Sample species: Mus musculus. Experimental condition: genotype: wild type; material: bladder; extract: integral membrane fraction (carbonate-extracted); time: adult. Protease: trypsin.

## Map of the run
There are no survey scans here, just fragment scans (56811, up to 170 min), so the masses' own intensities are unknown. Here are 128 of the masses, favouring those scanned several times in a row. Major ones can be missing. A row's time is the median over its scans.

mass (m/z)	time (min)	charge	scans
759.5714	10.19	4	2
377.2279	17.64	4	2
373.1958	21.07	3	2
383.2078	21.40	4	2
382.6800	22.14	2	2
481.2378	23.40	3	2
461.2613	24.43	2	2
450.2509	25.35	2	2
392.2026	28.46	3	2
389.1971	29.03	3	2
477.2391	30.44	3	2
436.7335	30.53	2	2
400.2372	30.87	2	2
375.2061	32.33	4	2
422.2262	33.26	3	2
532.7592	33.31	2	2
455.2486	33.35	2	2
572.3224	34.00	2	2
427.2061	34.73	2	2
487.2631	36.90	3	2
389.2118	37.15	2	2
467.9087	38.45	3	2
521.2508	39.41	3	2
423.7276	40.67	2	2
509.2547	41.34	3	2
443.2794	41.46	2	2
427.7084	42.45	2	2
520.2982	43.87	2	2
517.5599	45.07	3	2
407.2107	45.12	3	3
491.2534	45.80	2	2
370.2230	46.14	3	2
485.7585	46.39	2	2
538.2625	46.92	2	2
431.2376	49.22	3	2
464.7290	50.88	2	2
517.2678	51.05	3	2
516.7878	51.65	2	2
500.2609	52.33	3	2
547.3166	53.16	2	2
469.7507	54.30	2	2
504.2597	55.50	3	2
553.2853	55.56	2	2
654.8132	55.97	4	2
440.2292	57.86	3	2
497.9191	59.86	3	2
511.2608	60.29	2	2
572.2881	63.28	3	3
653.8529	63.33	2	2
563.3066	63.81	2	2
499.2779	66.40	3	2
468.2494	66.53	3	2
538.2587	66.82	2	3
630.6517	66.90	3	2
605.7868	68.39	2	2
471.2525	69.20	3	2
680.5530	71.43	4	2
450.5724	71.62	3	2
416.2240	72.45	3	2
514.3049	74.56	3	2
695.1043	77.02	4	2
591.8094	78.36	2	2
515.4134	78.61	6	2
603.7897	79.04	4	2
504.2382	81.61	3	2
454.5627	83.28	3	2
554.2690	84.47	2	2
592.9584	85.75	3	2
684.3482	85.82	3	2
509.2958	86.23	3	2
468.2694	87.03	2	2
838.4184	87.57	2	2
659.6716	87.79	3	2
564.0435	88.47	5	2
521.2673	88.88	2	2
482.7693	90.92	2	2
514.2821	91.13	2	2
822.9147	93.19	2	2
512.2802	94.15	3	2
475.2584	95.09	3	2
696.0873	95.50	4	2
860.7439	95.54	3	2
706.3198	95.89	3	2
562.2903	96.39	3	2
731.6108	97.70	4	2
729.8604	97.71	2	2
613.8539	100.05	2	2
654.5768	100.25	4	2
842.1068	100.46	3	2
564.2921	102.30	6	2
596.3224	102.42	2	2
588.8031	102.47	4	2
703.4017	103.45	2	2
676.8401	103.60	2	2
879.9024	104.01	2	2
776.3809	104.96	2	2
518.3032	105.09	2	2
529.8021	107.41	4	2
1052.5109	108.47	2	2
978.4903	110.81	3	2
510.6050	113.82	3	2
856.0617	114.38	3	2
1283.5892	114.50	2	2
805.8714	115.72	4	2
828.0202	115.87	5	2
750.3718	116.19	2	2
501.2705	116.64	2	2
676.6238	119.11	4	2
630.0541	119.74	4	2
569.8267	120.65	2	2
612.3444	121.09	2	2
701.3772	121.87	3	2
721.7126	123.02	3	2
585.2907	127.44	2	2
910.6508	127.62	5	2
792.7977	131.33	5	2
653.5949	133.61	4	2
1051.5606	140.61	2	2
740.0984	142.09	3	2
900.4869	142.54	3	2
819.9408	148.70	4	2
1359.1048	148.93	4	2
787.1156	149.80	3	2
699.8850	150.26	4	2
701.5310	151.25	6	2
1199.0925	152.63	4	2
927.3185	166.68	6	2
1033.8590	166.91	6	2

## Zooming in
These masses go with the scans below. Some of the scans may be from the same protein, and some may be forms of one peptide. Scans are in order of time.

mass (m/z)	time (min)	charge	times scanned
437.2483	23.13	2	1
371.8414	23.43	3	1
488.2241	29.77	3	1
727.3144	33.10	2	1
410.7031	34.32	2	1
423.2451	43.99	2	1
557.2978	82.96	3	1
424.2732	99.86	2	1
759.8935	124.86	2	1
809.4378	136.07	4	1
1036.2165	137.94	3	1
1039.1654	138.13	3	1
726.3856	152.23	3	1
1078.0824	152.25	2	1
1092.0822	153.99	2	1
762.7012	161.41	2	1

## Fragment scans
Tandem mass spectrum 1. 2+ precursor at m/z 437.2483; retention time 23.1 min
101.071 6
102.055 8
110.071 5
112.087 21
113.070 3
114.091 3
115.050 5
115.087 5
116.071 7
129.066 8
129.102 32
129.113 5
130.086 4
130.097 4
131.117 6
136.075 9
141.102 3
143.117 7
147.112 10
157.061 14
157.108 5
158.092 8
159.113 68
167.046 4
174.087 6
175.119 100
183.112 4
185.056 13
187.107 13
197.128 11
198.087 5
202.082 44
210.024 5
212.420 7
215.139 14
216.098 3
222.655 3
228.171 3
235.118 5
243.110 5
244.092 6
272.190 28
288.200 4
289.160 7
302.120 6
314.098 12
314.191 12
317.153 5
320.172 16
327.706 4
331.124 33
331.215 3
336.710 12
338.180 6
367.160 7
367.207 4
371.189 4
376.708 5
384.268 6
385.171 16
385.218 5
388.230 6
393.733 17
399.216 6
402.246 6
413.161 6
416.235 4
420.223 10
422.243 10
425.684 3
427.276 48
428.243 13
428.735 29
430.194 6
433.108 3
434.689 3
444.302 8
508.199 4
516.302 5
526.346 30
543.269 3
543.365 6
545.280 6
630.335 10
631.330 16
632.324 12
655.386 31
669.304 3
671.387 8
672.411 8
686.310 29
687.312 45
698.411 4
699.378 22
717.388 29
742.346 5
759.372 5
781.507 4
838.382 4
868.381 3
Peptide candidates:
1. SNEVLRR, probability 0.99
Source protein: Aspartyl/asparaginyl beta-hydroxylase (Asph, Q8BSY0)
Annotation: 175.119 = y1 +R, 331.215 = y2 +R, 444.302 = y3 +L, 543.365 = y4 +V, 272.190 = y4²⁺, 672.411 = y5 +E, 336.710 = y5²⁺, 393.733 = y6²⁺ +N, 202.082 = b2 +SN, 331.124 = b3 +E, 430.194 = b4 +V, 543.269 = b5 +L, 699.378 = b6 +R, 157.108 = y1-H2O, 158.092 = y1-NH3, 314.191 = y2-NH3, 427.276 = y3-NH3, 526.346 = y4-NH3, 655.386 = y5-NH3, 327.706 = y5-H2O²⁺, 385.218 = y6-NH3²⁺, 185.056 = b2-NH3, 314.098 = b3-NH3, 413.161 = b4-NH3, 174.087 = a2, 428.243 = precursor-H2O²⁺, 428.735 = precursor-NH3²⁺, 216.098 = internal-NE-CO, 244.092 = internal-NE, 102.055 = imm. E, 112.087 = imm. R-NH3, 129.113 = imm. R

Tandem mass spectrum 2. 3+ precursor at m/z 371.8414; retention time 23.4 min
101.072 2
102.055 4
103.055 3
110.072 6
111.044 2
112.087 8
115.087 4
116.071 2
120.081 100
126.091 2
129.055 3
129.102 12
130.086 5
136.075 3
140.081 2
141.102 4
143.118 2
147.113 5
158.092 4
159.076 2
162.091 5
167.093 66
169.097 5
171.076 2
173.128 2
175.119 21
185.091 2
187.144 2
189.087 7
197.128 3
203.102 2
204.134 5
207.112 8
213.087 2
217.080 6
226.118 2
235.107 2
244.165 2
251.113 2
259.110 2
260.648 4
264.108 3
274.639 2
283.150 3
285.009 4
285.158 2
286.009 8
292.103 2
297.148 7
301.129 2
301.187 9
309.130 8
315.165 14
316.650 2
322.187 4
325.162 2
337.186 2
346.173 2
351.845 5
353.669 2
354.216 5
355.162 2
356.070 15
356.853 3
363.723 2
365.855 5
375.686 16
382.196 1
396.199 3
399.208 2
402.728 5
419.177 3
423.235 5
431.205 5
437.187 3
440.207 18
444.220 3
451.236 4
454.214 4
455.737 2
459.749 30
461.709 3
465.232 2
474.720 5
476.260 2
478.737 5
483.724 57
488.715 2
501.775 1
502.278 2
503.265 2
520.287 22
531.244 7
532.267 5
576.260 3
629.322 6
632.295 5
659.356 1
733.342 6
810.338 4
Peptide candidates:
1. FSETTGC[Carbamidomethyl]RR, probability 0.95
Source protein: Aspartyl/asparaginyl beta-hydroxylase (Asph, Q8BSY0)
Annotation: 175.119 = y1 +R, 274.639 = y4²⁺ +GC[Carbamidomethyl]R, 325.162 = y5²⁺ +T, 375.686 = y6²⁺ +T, 440.207 = y7²⁺ +E, 483.724 = y8²⁺ +S, 235.107 = b2 +FS, 158.092 = y1-NH3, 531.244 = y4-NH3, 632.295 = y5-NH3, 316.650 = y5-NH3²⁺, 733.342 = y6-NH3, 431.205 = y7-H2O²⁺, 474.720 = y8-H2O²⁺, 207.112 = a2, 419.177 = internal-SETT, 102.055 = imm. E, 112.087 = imm. R-NH3, 120.081 = imm. F

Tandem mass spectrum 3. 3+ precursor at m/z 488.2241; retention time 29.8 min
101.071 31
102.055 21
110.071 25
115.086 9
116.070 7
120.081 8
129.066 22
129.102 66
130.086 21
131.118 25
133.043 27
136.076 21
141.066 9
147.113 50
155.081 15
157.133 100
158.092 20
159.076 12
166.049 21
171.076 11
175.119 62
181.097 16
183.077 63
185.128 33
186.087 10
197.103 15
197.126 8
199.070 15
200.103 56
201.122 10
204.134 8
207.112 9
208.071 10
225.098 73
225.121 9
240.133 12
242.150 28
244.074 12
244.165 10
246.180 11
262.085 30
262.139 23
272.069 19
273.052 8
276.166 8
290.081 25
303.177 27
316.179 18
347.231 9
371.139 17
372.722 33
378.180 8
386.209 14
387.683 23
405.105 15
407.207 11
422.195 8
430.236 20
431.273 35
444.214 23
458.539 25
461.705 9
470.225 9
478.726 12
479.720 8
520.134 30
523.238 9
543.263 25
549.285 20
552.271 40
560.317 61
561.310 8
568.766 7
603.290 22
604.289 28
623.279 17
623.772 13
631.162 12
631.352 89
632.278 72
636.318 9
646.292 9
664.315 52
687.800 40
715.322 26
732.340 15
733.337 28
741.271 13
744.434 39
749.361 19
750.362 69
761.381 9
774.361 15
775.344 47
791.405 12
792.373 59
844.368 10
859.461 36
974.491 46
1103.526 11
Peptide candidates:
1. AQC[Carbamidomethyl]EDDLAEKQR, probability 0.99
Source protein: Aspartyl/asparaginyl beta-hydroxylase (Asph, Q8BSY0)
Annotation: 175.119 = y1 +R, 303.177 = y2 +Q, 431.273 = y3 +K, 560.317 = y4 +E, 631.352 = y5 +A, 316.179 = y5²⁺, 744.434 = y6 +L, 372.722 = y6²⁺, 859.461 = y7 +D, 430.236 = y7²⁺, 974.491 = y8 +D, 1103.526 = y9 +E, 552.271 = y9²⁺, 632.278 = y10²⁺ +C[Carbamidomethyl], 200.103 = b2 +AQ, 158.092 = y1-NH3, 543.263 = y9-H2O²⁺, 623.279 = y10-H2O²⁺, 623.772 = y10-NH3²⁺, 687.800 = y11-NH3²⁺, 183.077 = b2-NH3, 405.105 = internal-C[Carbamidomethyl]ED, 520.134 = internal-C[Carbamidomethyl]EDD, 101.071 = imm. Q, 102.055 = imm. E, 133.043 = imm. C(cam)
Looks chimeric with: ALQDSDTVK/2 at m/z 488.75, with 147.113 = y1, 185.128 = b2, 246.180 = y2, 347.231 = y3, 549.285 = y5, 664.315 = y6, 792.373 = y7

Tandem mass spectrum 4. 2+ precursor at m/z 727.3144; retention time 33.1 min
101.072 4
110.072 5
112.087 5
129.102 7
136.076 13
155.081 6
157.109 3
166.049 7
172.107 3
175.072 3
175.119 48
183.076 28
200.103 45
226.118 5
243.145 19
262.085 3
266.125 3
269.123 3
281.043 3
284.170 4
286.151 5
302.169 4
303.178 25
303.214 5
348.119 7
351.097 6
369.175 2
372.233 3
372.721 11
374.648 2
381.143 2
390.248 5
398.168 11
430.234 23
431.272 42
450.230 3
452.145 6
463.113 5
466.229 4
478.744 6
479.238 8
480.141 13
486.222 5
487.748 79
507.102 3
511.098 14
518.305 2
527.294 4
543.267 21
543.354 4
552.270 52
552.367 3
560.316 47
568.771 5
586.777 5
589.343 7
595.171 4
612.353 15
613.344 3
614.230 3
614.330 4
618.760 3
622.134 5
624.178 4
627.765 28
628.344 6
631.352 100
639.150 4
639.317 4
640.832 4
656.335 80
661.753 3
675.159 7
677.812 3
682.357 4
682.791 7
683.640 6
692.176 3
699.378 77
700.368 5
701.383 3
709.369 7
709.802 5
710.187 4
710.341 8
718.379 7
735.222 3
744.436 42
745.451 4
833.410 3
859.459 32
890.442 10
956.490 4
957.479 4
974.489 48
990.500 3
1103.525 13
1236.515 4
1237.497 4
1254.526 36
Relative to scan 3, the neutral mass is about 9.04 Da lighter. The peaks in common include scan 3's y5, y6, y6²⁺, y7, y7²⁺, y8, y9 and y9²⁺. Moved by the same mass, divided by the ion's charge: that scan's y10²⁺ to 627.765.
Peptide candidates:
1. AQC[Trioxidation]EDDLAEKQR, probability 0.90
Source protein: Aspartyl/asparaginyl beta-hydroxylase (Asph, Q8BSY0)
Annotation: 175.119 = y1 +R, 303.178 = y2 +Q, 431.272 = y3 +K, 560.316 = y4 +E, 631.352 = y5 +A, 744.436 = y6 +L, 372.721 = y6²⁺, 859.459 = y7 +D, 430.234 = y7²⁺, 974.489 = y8 +D, 487.748 = y8²⁺, 1103.525 = y9 +E, 552.270 = y9²⁺, 1254.526 = y10 +C[Trioxidation], 627.765 = y10²⁺, 200.103 = b2 +AQ, 351.097 = b3 +C[Trioxidation], 480.141 = b4 +E, 595.171 = b5 +D, 710.187 = b6 +D, 157.109 = y1-H2O, 286.151 = y2-NH3, 613.344 = y5-H2O, 614.330 = y5-NH3, 478.744 = y8-H2O²⁺, 479.238 = y8-NH3²⁺, 543.267 = y9-H2O²⁺, 1236.515 = y10-H2O, 1237.497 = y10-NH3, 618.760 = y10-H2O²⁺, 682.791 = y11-H2O²⁺, 183.076 = b2-NH3, 463.113 = b4-NH3, 692.176 = b6-H2O, 172.107 = a2, 452.145 = a4, 281.043 = internal-C[Trioxidation]E, 511.098 = internal-C[Trioxidation]EDD, 101.072 = imm. Q, 112.087 = imm. R-NH3

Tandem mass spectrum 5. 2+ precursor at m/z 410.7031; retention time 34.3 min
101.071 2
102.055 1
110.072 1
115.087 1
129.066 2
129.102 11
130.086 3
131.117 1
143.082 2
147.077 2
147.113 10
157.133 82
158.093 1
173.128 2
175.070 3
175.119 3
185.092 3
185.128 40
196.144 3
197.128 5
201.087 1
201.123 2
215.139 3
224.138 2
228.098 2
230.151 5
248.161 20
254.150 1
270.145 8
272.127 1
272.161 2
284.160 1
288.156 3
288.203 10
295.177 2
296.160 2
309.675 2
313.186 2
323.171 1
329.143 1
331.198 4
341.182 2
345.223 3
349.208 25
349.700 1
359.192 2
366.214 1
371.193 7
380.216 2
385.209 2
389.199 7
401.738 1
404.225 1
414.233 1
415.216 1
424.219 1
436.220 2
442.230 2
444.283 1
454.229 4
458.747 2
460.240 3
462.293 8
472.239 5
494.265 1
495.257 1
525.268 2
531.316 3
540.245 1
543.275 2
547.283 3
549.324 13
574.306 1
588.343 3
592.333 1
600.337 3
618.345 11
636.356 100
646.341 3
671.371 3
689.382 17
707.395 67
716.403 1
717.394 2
Peptide candidates: no reliable match

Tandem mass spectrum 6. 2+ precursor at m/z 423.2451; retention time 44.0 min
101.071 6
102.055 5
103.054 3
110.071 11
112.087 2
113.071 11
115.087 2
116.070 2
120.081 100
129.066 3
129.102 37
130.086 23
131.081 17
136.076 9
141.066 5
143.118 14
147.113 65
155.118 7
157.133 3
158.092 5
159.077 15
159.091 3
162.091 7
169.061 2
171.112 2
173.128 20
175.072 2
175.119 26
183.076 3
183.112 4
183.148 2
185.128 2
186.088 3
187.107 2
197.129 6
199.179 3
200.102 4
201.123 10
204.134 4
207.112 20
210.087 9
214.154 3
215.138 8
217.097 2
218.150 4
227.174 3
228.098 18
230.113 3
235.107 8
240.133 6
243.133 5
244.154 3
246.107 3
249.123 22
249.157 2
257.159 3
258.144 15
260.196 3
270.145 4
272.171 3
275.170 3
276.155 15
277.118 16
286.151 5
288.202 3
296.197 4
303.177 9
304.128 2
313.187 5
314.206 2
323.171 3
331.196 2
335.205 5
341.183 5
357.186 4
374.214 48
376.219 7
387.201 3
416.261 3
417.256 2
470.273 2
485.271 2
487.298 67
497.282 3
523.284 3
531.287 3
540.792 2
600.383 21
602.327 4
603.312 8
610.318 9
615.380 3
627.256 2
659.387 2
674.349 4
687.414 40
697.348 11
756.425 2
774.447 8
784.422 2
Peptide candidates:
1. ASSLLAQR, probability 0.99
Source protein: Etoposide-induced protein 2.4 (Ei24, Q61070)
Annotation: 175.119 = y1 +R, 303.177 = y2 +Q, 374.214 = y3 +A, 487.298 = y4 +L, 244.154 = y4²⁺, 600.383 = y5 +L, 687.414 = y6 +S, 774.447 = y7 +S, 159.077 = b2 +AS, 246.107 = b3 +S, 158.092 = y1-NH3, 286.151 = y2-NH3, 357.186 = y3-NH3, 470.273 = y4-NH3, 335.205 = y6-H2O²⁺, 141.066 = b2-H2O, 228.098 = b3-H2O, 341.183 = b4-H2O, 131.081 = a2, 296.197 = internal-SLL-H2O, 313.187 = internal-LAQ, 314.206 = internal-SLL, 101.071 = imm. Q, 112.087 = imm. R-NH3

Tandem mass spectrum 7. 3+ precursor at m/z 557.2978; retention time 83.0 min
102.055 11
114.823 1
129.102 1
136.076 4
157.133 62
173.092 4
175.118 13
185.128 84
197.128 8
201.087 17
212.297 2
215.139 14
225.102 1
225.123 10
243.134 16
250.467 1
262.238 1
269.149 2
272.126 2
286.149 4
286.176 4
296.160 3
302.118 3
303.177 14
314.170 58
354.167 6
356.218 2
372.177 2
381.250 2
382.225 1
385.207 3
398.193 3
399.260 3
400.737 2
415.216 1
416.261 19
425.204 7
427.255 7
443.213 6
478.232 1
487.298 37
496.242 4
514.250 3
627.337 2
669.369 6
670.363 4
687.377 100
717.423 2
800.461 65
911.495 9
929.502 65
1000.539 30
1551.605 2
Peptide candidates: no confident match
Seems to contain ions of: LAELEAALQR/2 at m/z 557.32, with 175.118 = y1, 185.128 = b2, 303.177 = y2, 314.170 = b3, 416.261 = y3, 427.255 = b4, 487.298 = y4, 627.337 = b6, 687.377 = y6, 800.461 = y7, 929.502 = y8, 1000.539 = y9

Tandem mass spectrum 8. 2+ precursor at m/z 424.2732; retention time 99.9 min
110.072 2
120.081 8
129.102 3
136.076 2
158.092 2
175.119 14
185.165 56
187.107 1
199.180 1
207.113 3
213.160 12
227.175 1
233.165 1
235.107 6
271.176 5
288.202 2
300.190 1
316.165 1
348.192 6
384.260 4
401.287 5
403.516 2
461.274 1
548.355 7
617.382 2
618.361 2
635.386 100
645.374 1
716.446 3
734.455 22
Peptide candidates:
1. IVSFLLR, probability 0.99
Source protein: Ankyrin repeat domain-containing protein 22 (Ankrd22, Q9D3J5)
Annotation: 175.119 = y1 +R, 288.202 = y2 +L, 401.287 = y3 +L, 548.355 = y4 +F, 635.386 = y5 +S, 734.455 = y6 +V, 213.160 = b2 +IV, 300.190 = b3 +S, 158.092 = y1-NH3, 271.176 = y2-NH3, 384.260 = y3-NH3, 617.382 = y5-H2O, 618.361 = y5-NH3, 716.446 = y6-H2O, 185.165 = a2, 187.107 = internal-VS, 199.180 = internal-LL-CO, 207.113 = internal-SF-CO, 227.175 = internal-LL, 235.107 = internal-SF, 348.192 = internal-SFL, 461.274 = internal-SFLL, 120.081 = imm. F

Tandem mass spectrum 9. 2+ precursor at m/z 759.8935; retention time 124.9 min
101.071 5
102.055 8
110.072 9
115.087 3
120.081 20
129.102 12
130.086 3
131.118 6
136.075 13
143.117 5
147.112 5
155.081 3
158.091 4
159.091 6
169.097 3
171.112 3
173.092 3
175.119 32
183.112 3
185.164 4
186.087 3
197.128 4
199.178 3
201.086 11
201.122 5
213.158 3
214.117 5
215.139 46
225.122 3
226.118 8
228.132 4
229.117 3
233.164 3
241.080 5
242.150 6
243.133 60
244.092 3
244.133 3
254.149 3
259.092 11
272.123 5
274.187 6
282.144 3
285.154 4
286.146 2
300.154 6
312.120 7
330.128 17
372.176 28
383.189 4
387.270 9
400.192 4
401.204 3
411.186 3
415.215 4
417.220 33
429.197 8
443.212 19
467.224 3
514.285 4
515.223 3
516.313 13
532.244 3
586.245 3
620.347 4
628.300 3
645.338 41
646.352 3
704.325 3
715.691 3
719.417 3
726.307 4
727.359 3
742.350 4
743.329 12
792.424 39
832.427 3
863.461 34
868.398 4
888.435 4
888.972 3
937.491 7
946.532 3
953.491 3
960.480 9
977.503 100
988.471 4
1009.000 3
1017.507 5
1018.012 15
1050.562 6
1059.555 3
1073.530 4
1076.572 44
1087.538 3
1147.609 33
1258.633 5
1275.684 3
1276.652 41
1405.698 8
Peptide candidates:
1. IEEAVNAFEELVR, probability 0.99
Source protein: Aspartyl/asparaginyl beta-hydroxylase (Asph, Q8BSY0)
Annotation: 175.119 = y1 +R, 274.187 = y2 +V, 387.270 = y3 +L, 516.313 = y4 +E, 792.424 = y6 +FE, 863.461 = y7 +A, 977.503 = y8 +N, 1076.572 = y9 +V, 1147.609 = y10 +A, 1276.652 = y11 +E, 1405.698 = y12 +E, 243.133 = b2 +IE, 372.176 = b3 +E, 443.212 = b4 +A, 727.359 = b7 +VNA, 158.091 = y1-NH3, 960.480 = y8-NH3, 1059.555 = y9-NH3, 1258.633 = y11-H2O, 225.122 = b2-H2O, 215.139 = a2, 415.215 = a4, 143.117 = internal-AV-CO, 171.112 = internal-AV, 173.092 = internal-EA-CO, 185.164 = internal-LV-CO, 186.087 = internal-NA, 201.086 = internal-EA, 213.158 = internal-LV, 214.117 = internal-VN, 241.080 = internal-EE-H2O, 259.092 = internal-EE, 282.144 = internal-EAV-H2O, 285.154 = internal-AVN, 300.154 = internal-EAV, 312.120 = internal-EEA-H2O, 330.128 = internal-EEA, 429.197 = internal-EEAV, 102.055 = imm. E, 120.081 = imm. F

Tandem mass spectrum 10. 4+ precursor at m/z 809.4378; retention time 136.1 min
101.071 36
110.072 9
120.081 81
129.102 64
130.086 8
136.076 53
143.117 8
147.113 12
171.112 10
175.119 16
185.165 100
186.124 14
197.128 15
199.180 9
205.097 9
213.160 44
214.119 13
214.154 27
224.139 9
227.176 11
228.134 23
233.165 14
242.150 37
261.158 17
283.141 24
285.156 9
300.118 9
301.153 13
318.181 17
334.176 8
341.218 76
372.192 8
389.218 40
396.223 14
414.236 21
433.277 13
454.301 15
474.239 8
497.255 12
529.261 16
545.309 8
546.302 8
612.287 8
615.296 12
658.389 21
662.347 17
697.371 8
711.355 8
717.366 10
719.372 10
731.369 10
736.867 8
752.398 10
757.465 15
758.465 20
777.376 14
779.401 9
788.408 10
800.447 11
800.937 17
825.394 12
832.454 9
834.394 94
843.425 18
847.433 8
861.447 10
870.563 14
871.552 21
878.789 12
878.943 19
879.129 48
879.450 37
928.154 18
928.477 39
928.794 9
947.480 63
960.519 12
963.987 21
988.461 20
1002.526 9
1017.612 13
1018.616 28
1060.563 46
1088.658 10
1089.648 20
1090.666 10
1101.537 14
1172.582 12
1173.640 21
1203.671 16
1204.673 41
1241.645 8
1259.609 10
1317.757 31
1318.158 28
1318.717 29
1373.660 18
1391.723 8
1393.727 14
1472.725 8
Peptide candidates:
1. LVQLFPSDTTLKNDLGVGYLLLGDNDSAKK, probability 0.90
Source protein: Aspartyl/asparaginyl beta-hydroxylase (Asph, Q8BSY0)
Annotation: 147.113 = y1 +K, 433.277 = y4 +SAK, 662.347 = y6 +ND, 777.376 = y7 +D, 834.394 = y8 +G, 947.480 = y9 +L, 474.239 = y9²⁺, 1060.563 = y10 +L, 1173.640 = y11 +L, 1393.727 = y13 +GY, 697.371 = y13²⁺, 878.789 = y25³⁺, 213.160 = b2 +LV, 341.218 = b3 +Q, 454.301 = b4 +L, 129.102 = y1-H2O, 130.086 = y1-NH3, 185.165 = a2, 214.119 = internal-GVG, 300.118 = internal-PSD, 334.176 = internal-GYL, 389.218 = internal-QLF, 615.296 = internal-PSDTTL, 101.071 = imm. Q, 120.081 = imm. F, 136.076 = imm. Y

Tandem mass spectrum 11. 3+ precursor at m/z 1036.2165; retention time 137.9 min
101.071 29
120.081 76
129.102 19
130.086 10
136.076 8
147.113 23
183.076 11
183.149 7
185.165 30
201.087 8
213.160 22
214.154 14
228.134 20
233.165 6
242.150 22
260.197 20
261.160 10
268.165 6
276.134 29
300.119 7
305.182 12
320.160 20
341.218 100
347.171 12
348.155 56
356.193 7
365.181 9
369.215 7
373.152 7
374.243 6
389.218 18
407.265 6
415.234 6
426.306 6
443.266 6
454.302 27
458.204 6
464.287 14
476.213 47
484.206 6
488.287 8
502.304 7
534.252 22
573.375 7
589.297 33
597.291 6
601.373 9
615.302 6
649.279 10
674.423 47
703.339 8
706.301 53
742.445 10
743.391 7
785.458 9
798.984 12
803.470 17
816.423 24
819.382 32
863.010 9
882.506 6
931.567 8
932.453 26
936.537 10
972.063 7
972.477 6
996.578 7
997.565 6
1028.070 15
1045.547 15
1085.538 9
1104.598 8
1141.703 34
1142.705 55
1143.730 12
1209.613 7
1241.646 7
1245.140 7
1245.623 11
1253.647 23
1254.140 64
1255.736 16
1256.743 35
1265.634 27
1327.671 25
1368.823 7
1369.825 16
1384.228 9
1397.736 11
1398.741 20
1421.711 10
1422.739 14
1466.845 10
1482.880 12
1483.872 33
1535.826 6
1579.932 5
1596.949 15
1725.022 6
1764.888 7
Against scan 10, the neutral mass is about 128.09 Da lighter. The peaks in common include that scan's b2, b3, b4 and y1. Moved by the same mass: that scan's y4 to 305.182 (y3 here), y6 to 534.252 (y5 here), y7 to 649.279 (y6 here), y8 to 706.301 (y7 here), y9 to 819.382 (y8 here).
Peptide candidates:
1. LVQLFPSDTTLKNDLGVGYLLLGDNDSAK, probability 0.99
Source protein: Aspartyl/asparaginyl beta-hydroxylase (Asph, Q8BSY0)
Annotation: 147.113 = y1 +K, 305.182 = y3 +SA, 534.252 = y5 +ND, 649.279 = y6 +D, 706.301 = y7 +G, 819.382 = y8 +L, 1045.547 = y10 +LL, 1265.634 = y12 +GY, 1253.647 = y24²⁺, 213.160 = b2 +LV, 341.218 = b3 +Q, 454.302 = b4 +L, 601.373 = b5 +F, 785.458 = b7 +PS, 129.102 = y1-H2O, 130.086 = y1-NH3, 816.423 = y16-H2O²⁺, 185.165 = a2, 426.306 = a4, 573.375 = a5, 300.119 = internal-PSD, 320.160 = internal-VGY, 389.218 = internal-QLF, 488.287 = internal-VQLF, 615.302 = internal-PSDTTL, 101.071 = imm. Q, 120.081 = imm. F, 136.076 = imm. Y, 1254.140 = y24²⁺+i

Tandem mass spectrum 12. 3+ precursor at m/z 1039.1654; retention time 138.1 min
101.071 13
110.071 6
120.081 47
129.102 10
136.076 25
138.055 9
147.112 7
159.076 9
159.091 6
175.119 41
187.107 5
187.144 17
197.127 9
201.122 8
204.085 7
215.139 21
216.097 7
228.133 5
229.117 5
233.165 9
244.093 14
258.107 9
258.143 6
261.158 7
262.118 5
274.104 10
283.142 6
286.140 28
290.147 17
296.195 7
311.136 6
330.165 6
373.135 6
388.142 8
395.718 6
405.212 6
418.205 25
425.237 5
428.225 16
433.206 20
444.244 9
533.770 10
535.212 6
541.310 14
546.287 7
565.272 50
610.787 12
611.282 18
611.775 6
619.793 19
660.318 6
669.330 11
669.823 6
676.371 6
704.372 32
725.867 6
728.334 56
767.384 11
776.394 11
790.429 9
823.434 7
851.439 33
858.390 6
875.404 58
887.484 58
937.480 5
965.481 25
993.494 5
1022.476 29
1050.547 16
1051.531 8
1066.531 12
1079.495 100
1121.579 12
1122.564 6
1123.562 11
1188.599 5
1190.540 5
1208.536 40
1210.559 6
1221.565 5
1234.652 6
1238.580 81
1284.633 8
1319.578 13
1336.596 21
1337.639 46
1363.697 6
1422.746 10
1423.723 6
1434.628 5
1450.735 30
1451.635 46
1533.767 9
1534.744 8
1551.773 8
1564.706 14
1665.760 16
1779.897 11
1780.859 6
Peptide candidates:
1. RVGDLYFNTGDVLTLDQEGFFYFQDR, probability 0.99
Source protein: Long-chain fatty acid transport protein 5 (Slc27a5, Q4LDG0)
Annotation: 175.119 = y1 +R, 290.147 = y2 +D, 418.205 = y3 +Q, 565.272 = y4 +F, 283.142 = y4²⁺, 728.334 = y5 +Y, 875.404 = y6 +F, 1022.476 = y7 +F, 1079.495 = y8 +G, 1208.536 = y9 +E, 1336.596 = y10 +Q, 1451.635 = y11 +D, 1564.706 = y12 +L, 1665.760 = y13 +T, 428.225 = b4, 541.310 = b5 +L, 704.372 = b6 +Y, 851.439 = b7 +F, 965.481 = b8 +N, 1066.531 = b9 +T, 533.770 = b9²⁺, 1123.562 = b10 +G, 1238.580 = b11 +D, 619.793 = b11²⁺, 1337.639 = b12 +V, 669.330 = b12²⁺, 1450.735 = b13 +L, 725.867 = b13²⁺, 1551.773 = b14 +T, 776.394 = b14²⁺, 1779.897 = b16 +LD, 858.390 = y6-NH3, 1190.540 = y9-H2O, 1319.578 = y10-NH3, 120.081 = b2-NH3²⁺, 1221.565 = b11-NH3, 610.787 = b11-H2O²⁺, 611.282 = b11-NH3²⁺, 660.318 = b12-H2O²⁺, 1533.767 = b14-H2O, 1534.744 = b14-NH3, 767.384 = b14-H2O²⁺, 1422.746 = a13, 159.076 = internal-TG, 187.144 = internal-LT-CO, 197.127 = internal-LT-H2O, 201.122 = internal-DL-CO, 215.139 = internal-LT, 216.097 = internal-NT, 229.117 = internal-DL, 244.093 = internal-DQ, 258.107 = internal-QE, 262.118 = internal-FN, 274.104 = internal-TGD, 286.140 = internal-GDL, 330.165 = internal-TLD, 373.135 = internal-DQE, 101.071 = imm. Q, 136.076 = imm. Y

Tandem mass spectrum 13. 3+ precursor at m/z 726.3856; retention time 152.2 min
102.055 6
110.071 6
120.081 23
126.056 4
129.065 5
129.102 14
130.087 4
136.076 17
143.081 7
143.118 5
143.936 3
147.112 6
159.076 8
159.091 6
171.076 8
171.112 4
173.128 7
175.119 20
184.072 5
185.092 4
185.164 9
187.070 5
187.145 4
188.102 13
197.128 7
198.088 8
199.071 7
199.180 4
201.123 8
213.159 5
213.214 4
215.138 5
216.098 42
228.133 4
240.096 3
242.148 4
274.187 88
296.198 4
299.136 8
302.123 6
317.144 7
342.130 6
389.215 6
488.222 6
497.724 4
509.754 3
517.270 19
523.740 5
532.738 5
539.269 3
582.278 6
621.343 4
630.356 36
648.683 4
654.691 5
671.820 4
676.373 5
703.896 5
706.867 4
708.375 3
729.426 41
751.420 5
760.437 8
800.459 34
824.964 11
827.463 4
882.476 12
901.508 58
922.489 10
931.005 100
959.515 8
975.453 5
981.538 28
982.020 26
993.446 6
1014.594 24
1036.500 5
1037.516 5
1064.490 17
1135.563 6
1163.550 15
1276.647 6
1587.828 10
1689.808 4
Peptide candidates: unknown

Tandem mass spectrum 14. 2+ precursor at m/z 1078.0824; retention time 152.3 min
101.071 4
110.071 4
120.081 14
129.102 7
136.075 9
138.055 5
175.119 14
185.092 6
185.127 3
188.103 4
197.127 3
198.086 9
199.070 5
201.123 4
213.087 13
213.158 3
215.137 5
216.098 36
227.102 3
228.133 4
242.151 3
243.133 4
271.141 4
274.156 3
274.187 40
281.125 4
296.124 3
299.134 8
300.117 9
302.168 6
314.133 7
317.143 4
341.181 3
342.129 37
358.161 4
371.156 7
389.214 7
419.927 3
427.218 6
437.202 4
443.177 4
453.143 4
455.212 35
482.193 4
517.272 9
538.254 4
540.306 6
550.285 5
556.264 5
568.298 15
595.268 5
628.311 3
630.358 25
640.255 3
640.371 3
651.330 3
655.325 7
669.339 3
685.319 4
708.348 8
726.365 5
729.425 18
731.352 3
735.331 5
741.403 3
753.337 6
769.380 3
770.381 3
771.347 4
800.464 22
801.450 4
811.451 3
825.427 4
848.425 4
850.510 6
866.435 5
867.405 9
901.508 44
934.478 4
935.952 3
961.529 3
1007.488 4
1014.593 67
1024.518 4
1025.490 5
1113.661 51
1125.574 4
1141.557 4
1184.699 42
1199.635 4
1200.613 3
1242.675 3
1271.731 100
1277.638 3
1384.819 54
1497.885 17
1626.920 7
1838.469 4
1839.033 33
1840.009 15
Peptide candidates:
1. NTTPDELLSAVLTAVLQDVR, probability 0.99
Source protein: 3-ketoacyl-CoA thiolase A, peroxisomal (Acaa1a, Q921H8)
Annotation: 175.119 = y1 +R, 274.187 = y2 +V, 389.214 = y3 +D, 517.272 = y4 +Q, 630.358 = y5 +L, 729.425 = y6 +V, 800.464 = y7 +A, 901.508 = y8 +T, 1014.593 = y9 +L, 1113.661 = y10 +V, 1184.699 = y11 +A, 1271.731 = y12 +S, 1384.819 = y13 +L, 1497.885 = y14 +L, 1839.033 = y17 +PDE, 216.098 = b2 +NT, 317.143 = b3 +T, 771.347 = b7, 961.529 = y18-H2O²⁺, 198.086 = b2-H2O, 199.070 = b2-NH3, 299.134 = b3-H2O, 300.117 = b3-NH3, 640.255 = b6-H2O, 753.337 = b7-H2O, 867.405 = b8-NH3, 188.103 = a2, 185.092 = internal-PD-CO, 197.127 = internal-LT-H2O, 201.123 = internal-LS, 213.087 = internal-PD, 213.158 = internal-VL, 215.137 = internal-LT, 242.151 = internal-LQ, 243.133 = internal-EL, 296.124 = internal-TPD-H2O, 314.133 = internal-TPD, 342.129 = internal-PDE, 358.161 = internal-DEL, 443.177 = internal-TPDE, 455.212 = internal-PDEL, 568.298 = internal-PDELL, 655.325 = internal-PDELLS, 101.071 = imm. Q

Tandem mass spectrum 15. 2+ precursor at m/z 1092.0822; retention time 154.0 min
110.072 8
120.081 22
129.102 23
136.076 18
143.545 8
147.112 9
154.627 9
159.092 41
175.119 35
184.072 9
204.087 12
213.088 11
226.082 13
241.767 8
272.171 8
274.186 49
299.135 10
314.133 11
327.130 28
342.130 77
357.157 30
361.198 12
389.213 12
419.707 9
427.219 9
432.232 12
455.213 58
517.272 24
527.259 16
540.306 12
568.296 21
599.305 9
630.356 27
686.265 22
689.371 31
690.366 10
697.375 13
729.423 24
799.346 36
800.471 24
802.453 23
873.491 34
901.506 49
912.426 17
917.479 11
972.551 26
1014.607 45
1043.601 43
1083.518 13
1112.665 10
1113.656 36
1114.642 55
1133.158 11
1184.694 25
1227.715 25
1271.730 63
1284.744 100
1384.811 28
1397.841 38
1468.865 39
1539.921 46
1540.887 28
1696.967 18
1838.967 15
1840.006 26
Compared with scan 14, the neutral mass is about 28.00 Da heavier. Shared peaks include that scan's y4, y5, y6, y8, y10, y11, y12 and y13. Moved by the same mass: that scan's b7 to 799.346.
Peptide candidates:
1. [Formyl]-NTTPDELLSAVLTAVLQDVR, probability 0.75
2. NT[Formyl]TPDELLSAVLTAVLQDVR, probability 0.10
Localization is not certain.
Source protein: 3-ketoacyl-CoA thiolase A, peroxisomal (Acaa1a, Q921H8)
Annotation, assuming the first: 175.119 = y1 +R, 274.186 = y2 +V, 389.213 = y3 +D, 517.272 = y4 +Q, 630.356 = y5 +L, 729.423 = y6 +V, 901.506 = y8 +TA, 1113.656 = y10 +VL, 1184.694 = y11 +A, 1271.730 = y12 +S, 1384.811 = y13 +L, 686.265 = b6, 799.346 = b7 +L, 912.426 = b8 +L, 226.082 = b2-H2O, 327.130 = b3-H2O, 314.133 = internal-TPD, 342.130 = internal-PDE, 455.213 = internal-PDEL, 568.296 = internal-PDELL

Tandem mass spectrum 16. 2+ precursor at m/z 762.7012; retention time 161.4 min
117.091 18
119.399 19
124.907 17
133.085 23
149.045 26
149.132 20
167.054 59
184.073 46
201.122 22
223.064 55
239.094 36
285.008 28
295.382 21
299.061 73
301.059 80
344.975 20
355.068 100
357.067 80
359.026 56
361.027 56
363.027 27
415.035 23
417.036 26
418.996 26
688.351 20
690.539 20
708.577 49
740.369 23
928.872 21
Peptide candidates: none found

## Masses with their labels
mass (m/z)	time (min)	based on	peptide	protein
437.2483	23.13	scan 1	SNEVLRR	Asph
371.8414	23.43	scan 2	FSETTGC[Carbamidomethyl]RR	Asph
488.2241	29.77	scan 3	AQC[Carbamidomethyl]EDDLAEKQR	Asph
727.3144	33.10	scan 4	AQC[Trioxidation]EDDLAEKQR	Asph
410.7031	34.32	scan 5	unknown	-
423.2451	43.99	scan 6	ASSLLAQR	Ei24
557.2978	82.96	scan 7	unknown	-
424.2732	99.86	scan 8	IVSFLLR	Ankrd22
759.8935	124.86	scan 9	IEEAVNAFEELVR	Asph
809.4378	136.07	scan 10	LVQLFPSDTTLKNDLGVGYLLLGDNDSAKK	Asph
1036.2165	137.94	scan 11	LVQLFPSDTTLKNDLGVGYLLLGDNDSAK	Asph
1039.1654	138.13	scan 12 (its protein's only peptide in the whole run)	RVGDLYFNTGDVLTLDQEGFFYFQDR	Slc27a5 (rests on one peptide)
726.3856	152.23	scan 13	unknown	-
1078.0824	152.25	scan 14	NTTPDELLSAVLTAVLQDVR	Acaa1a
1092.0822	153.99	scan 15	[Formyl]-NTTPDELLSAVLTAVLQDVR (site uncertain)	Acaa1a
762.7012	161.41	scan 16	unknown	-

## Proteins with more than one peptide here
- Scans 1, 2, 3, 4, 9, 10 and 11: 6 peptides of Aspartyl/asparaginyl beta-hydroxylase (Asph, Q8BSY0). These scans cover residues 340-352, 365-383, 429-458 and 637-645 of its 741 residues.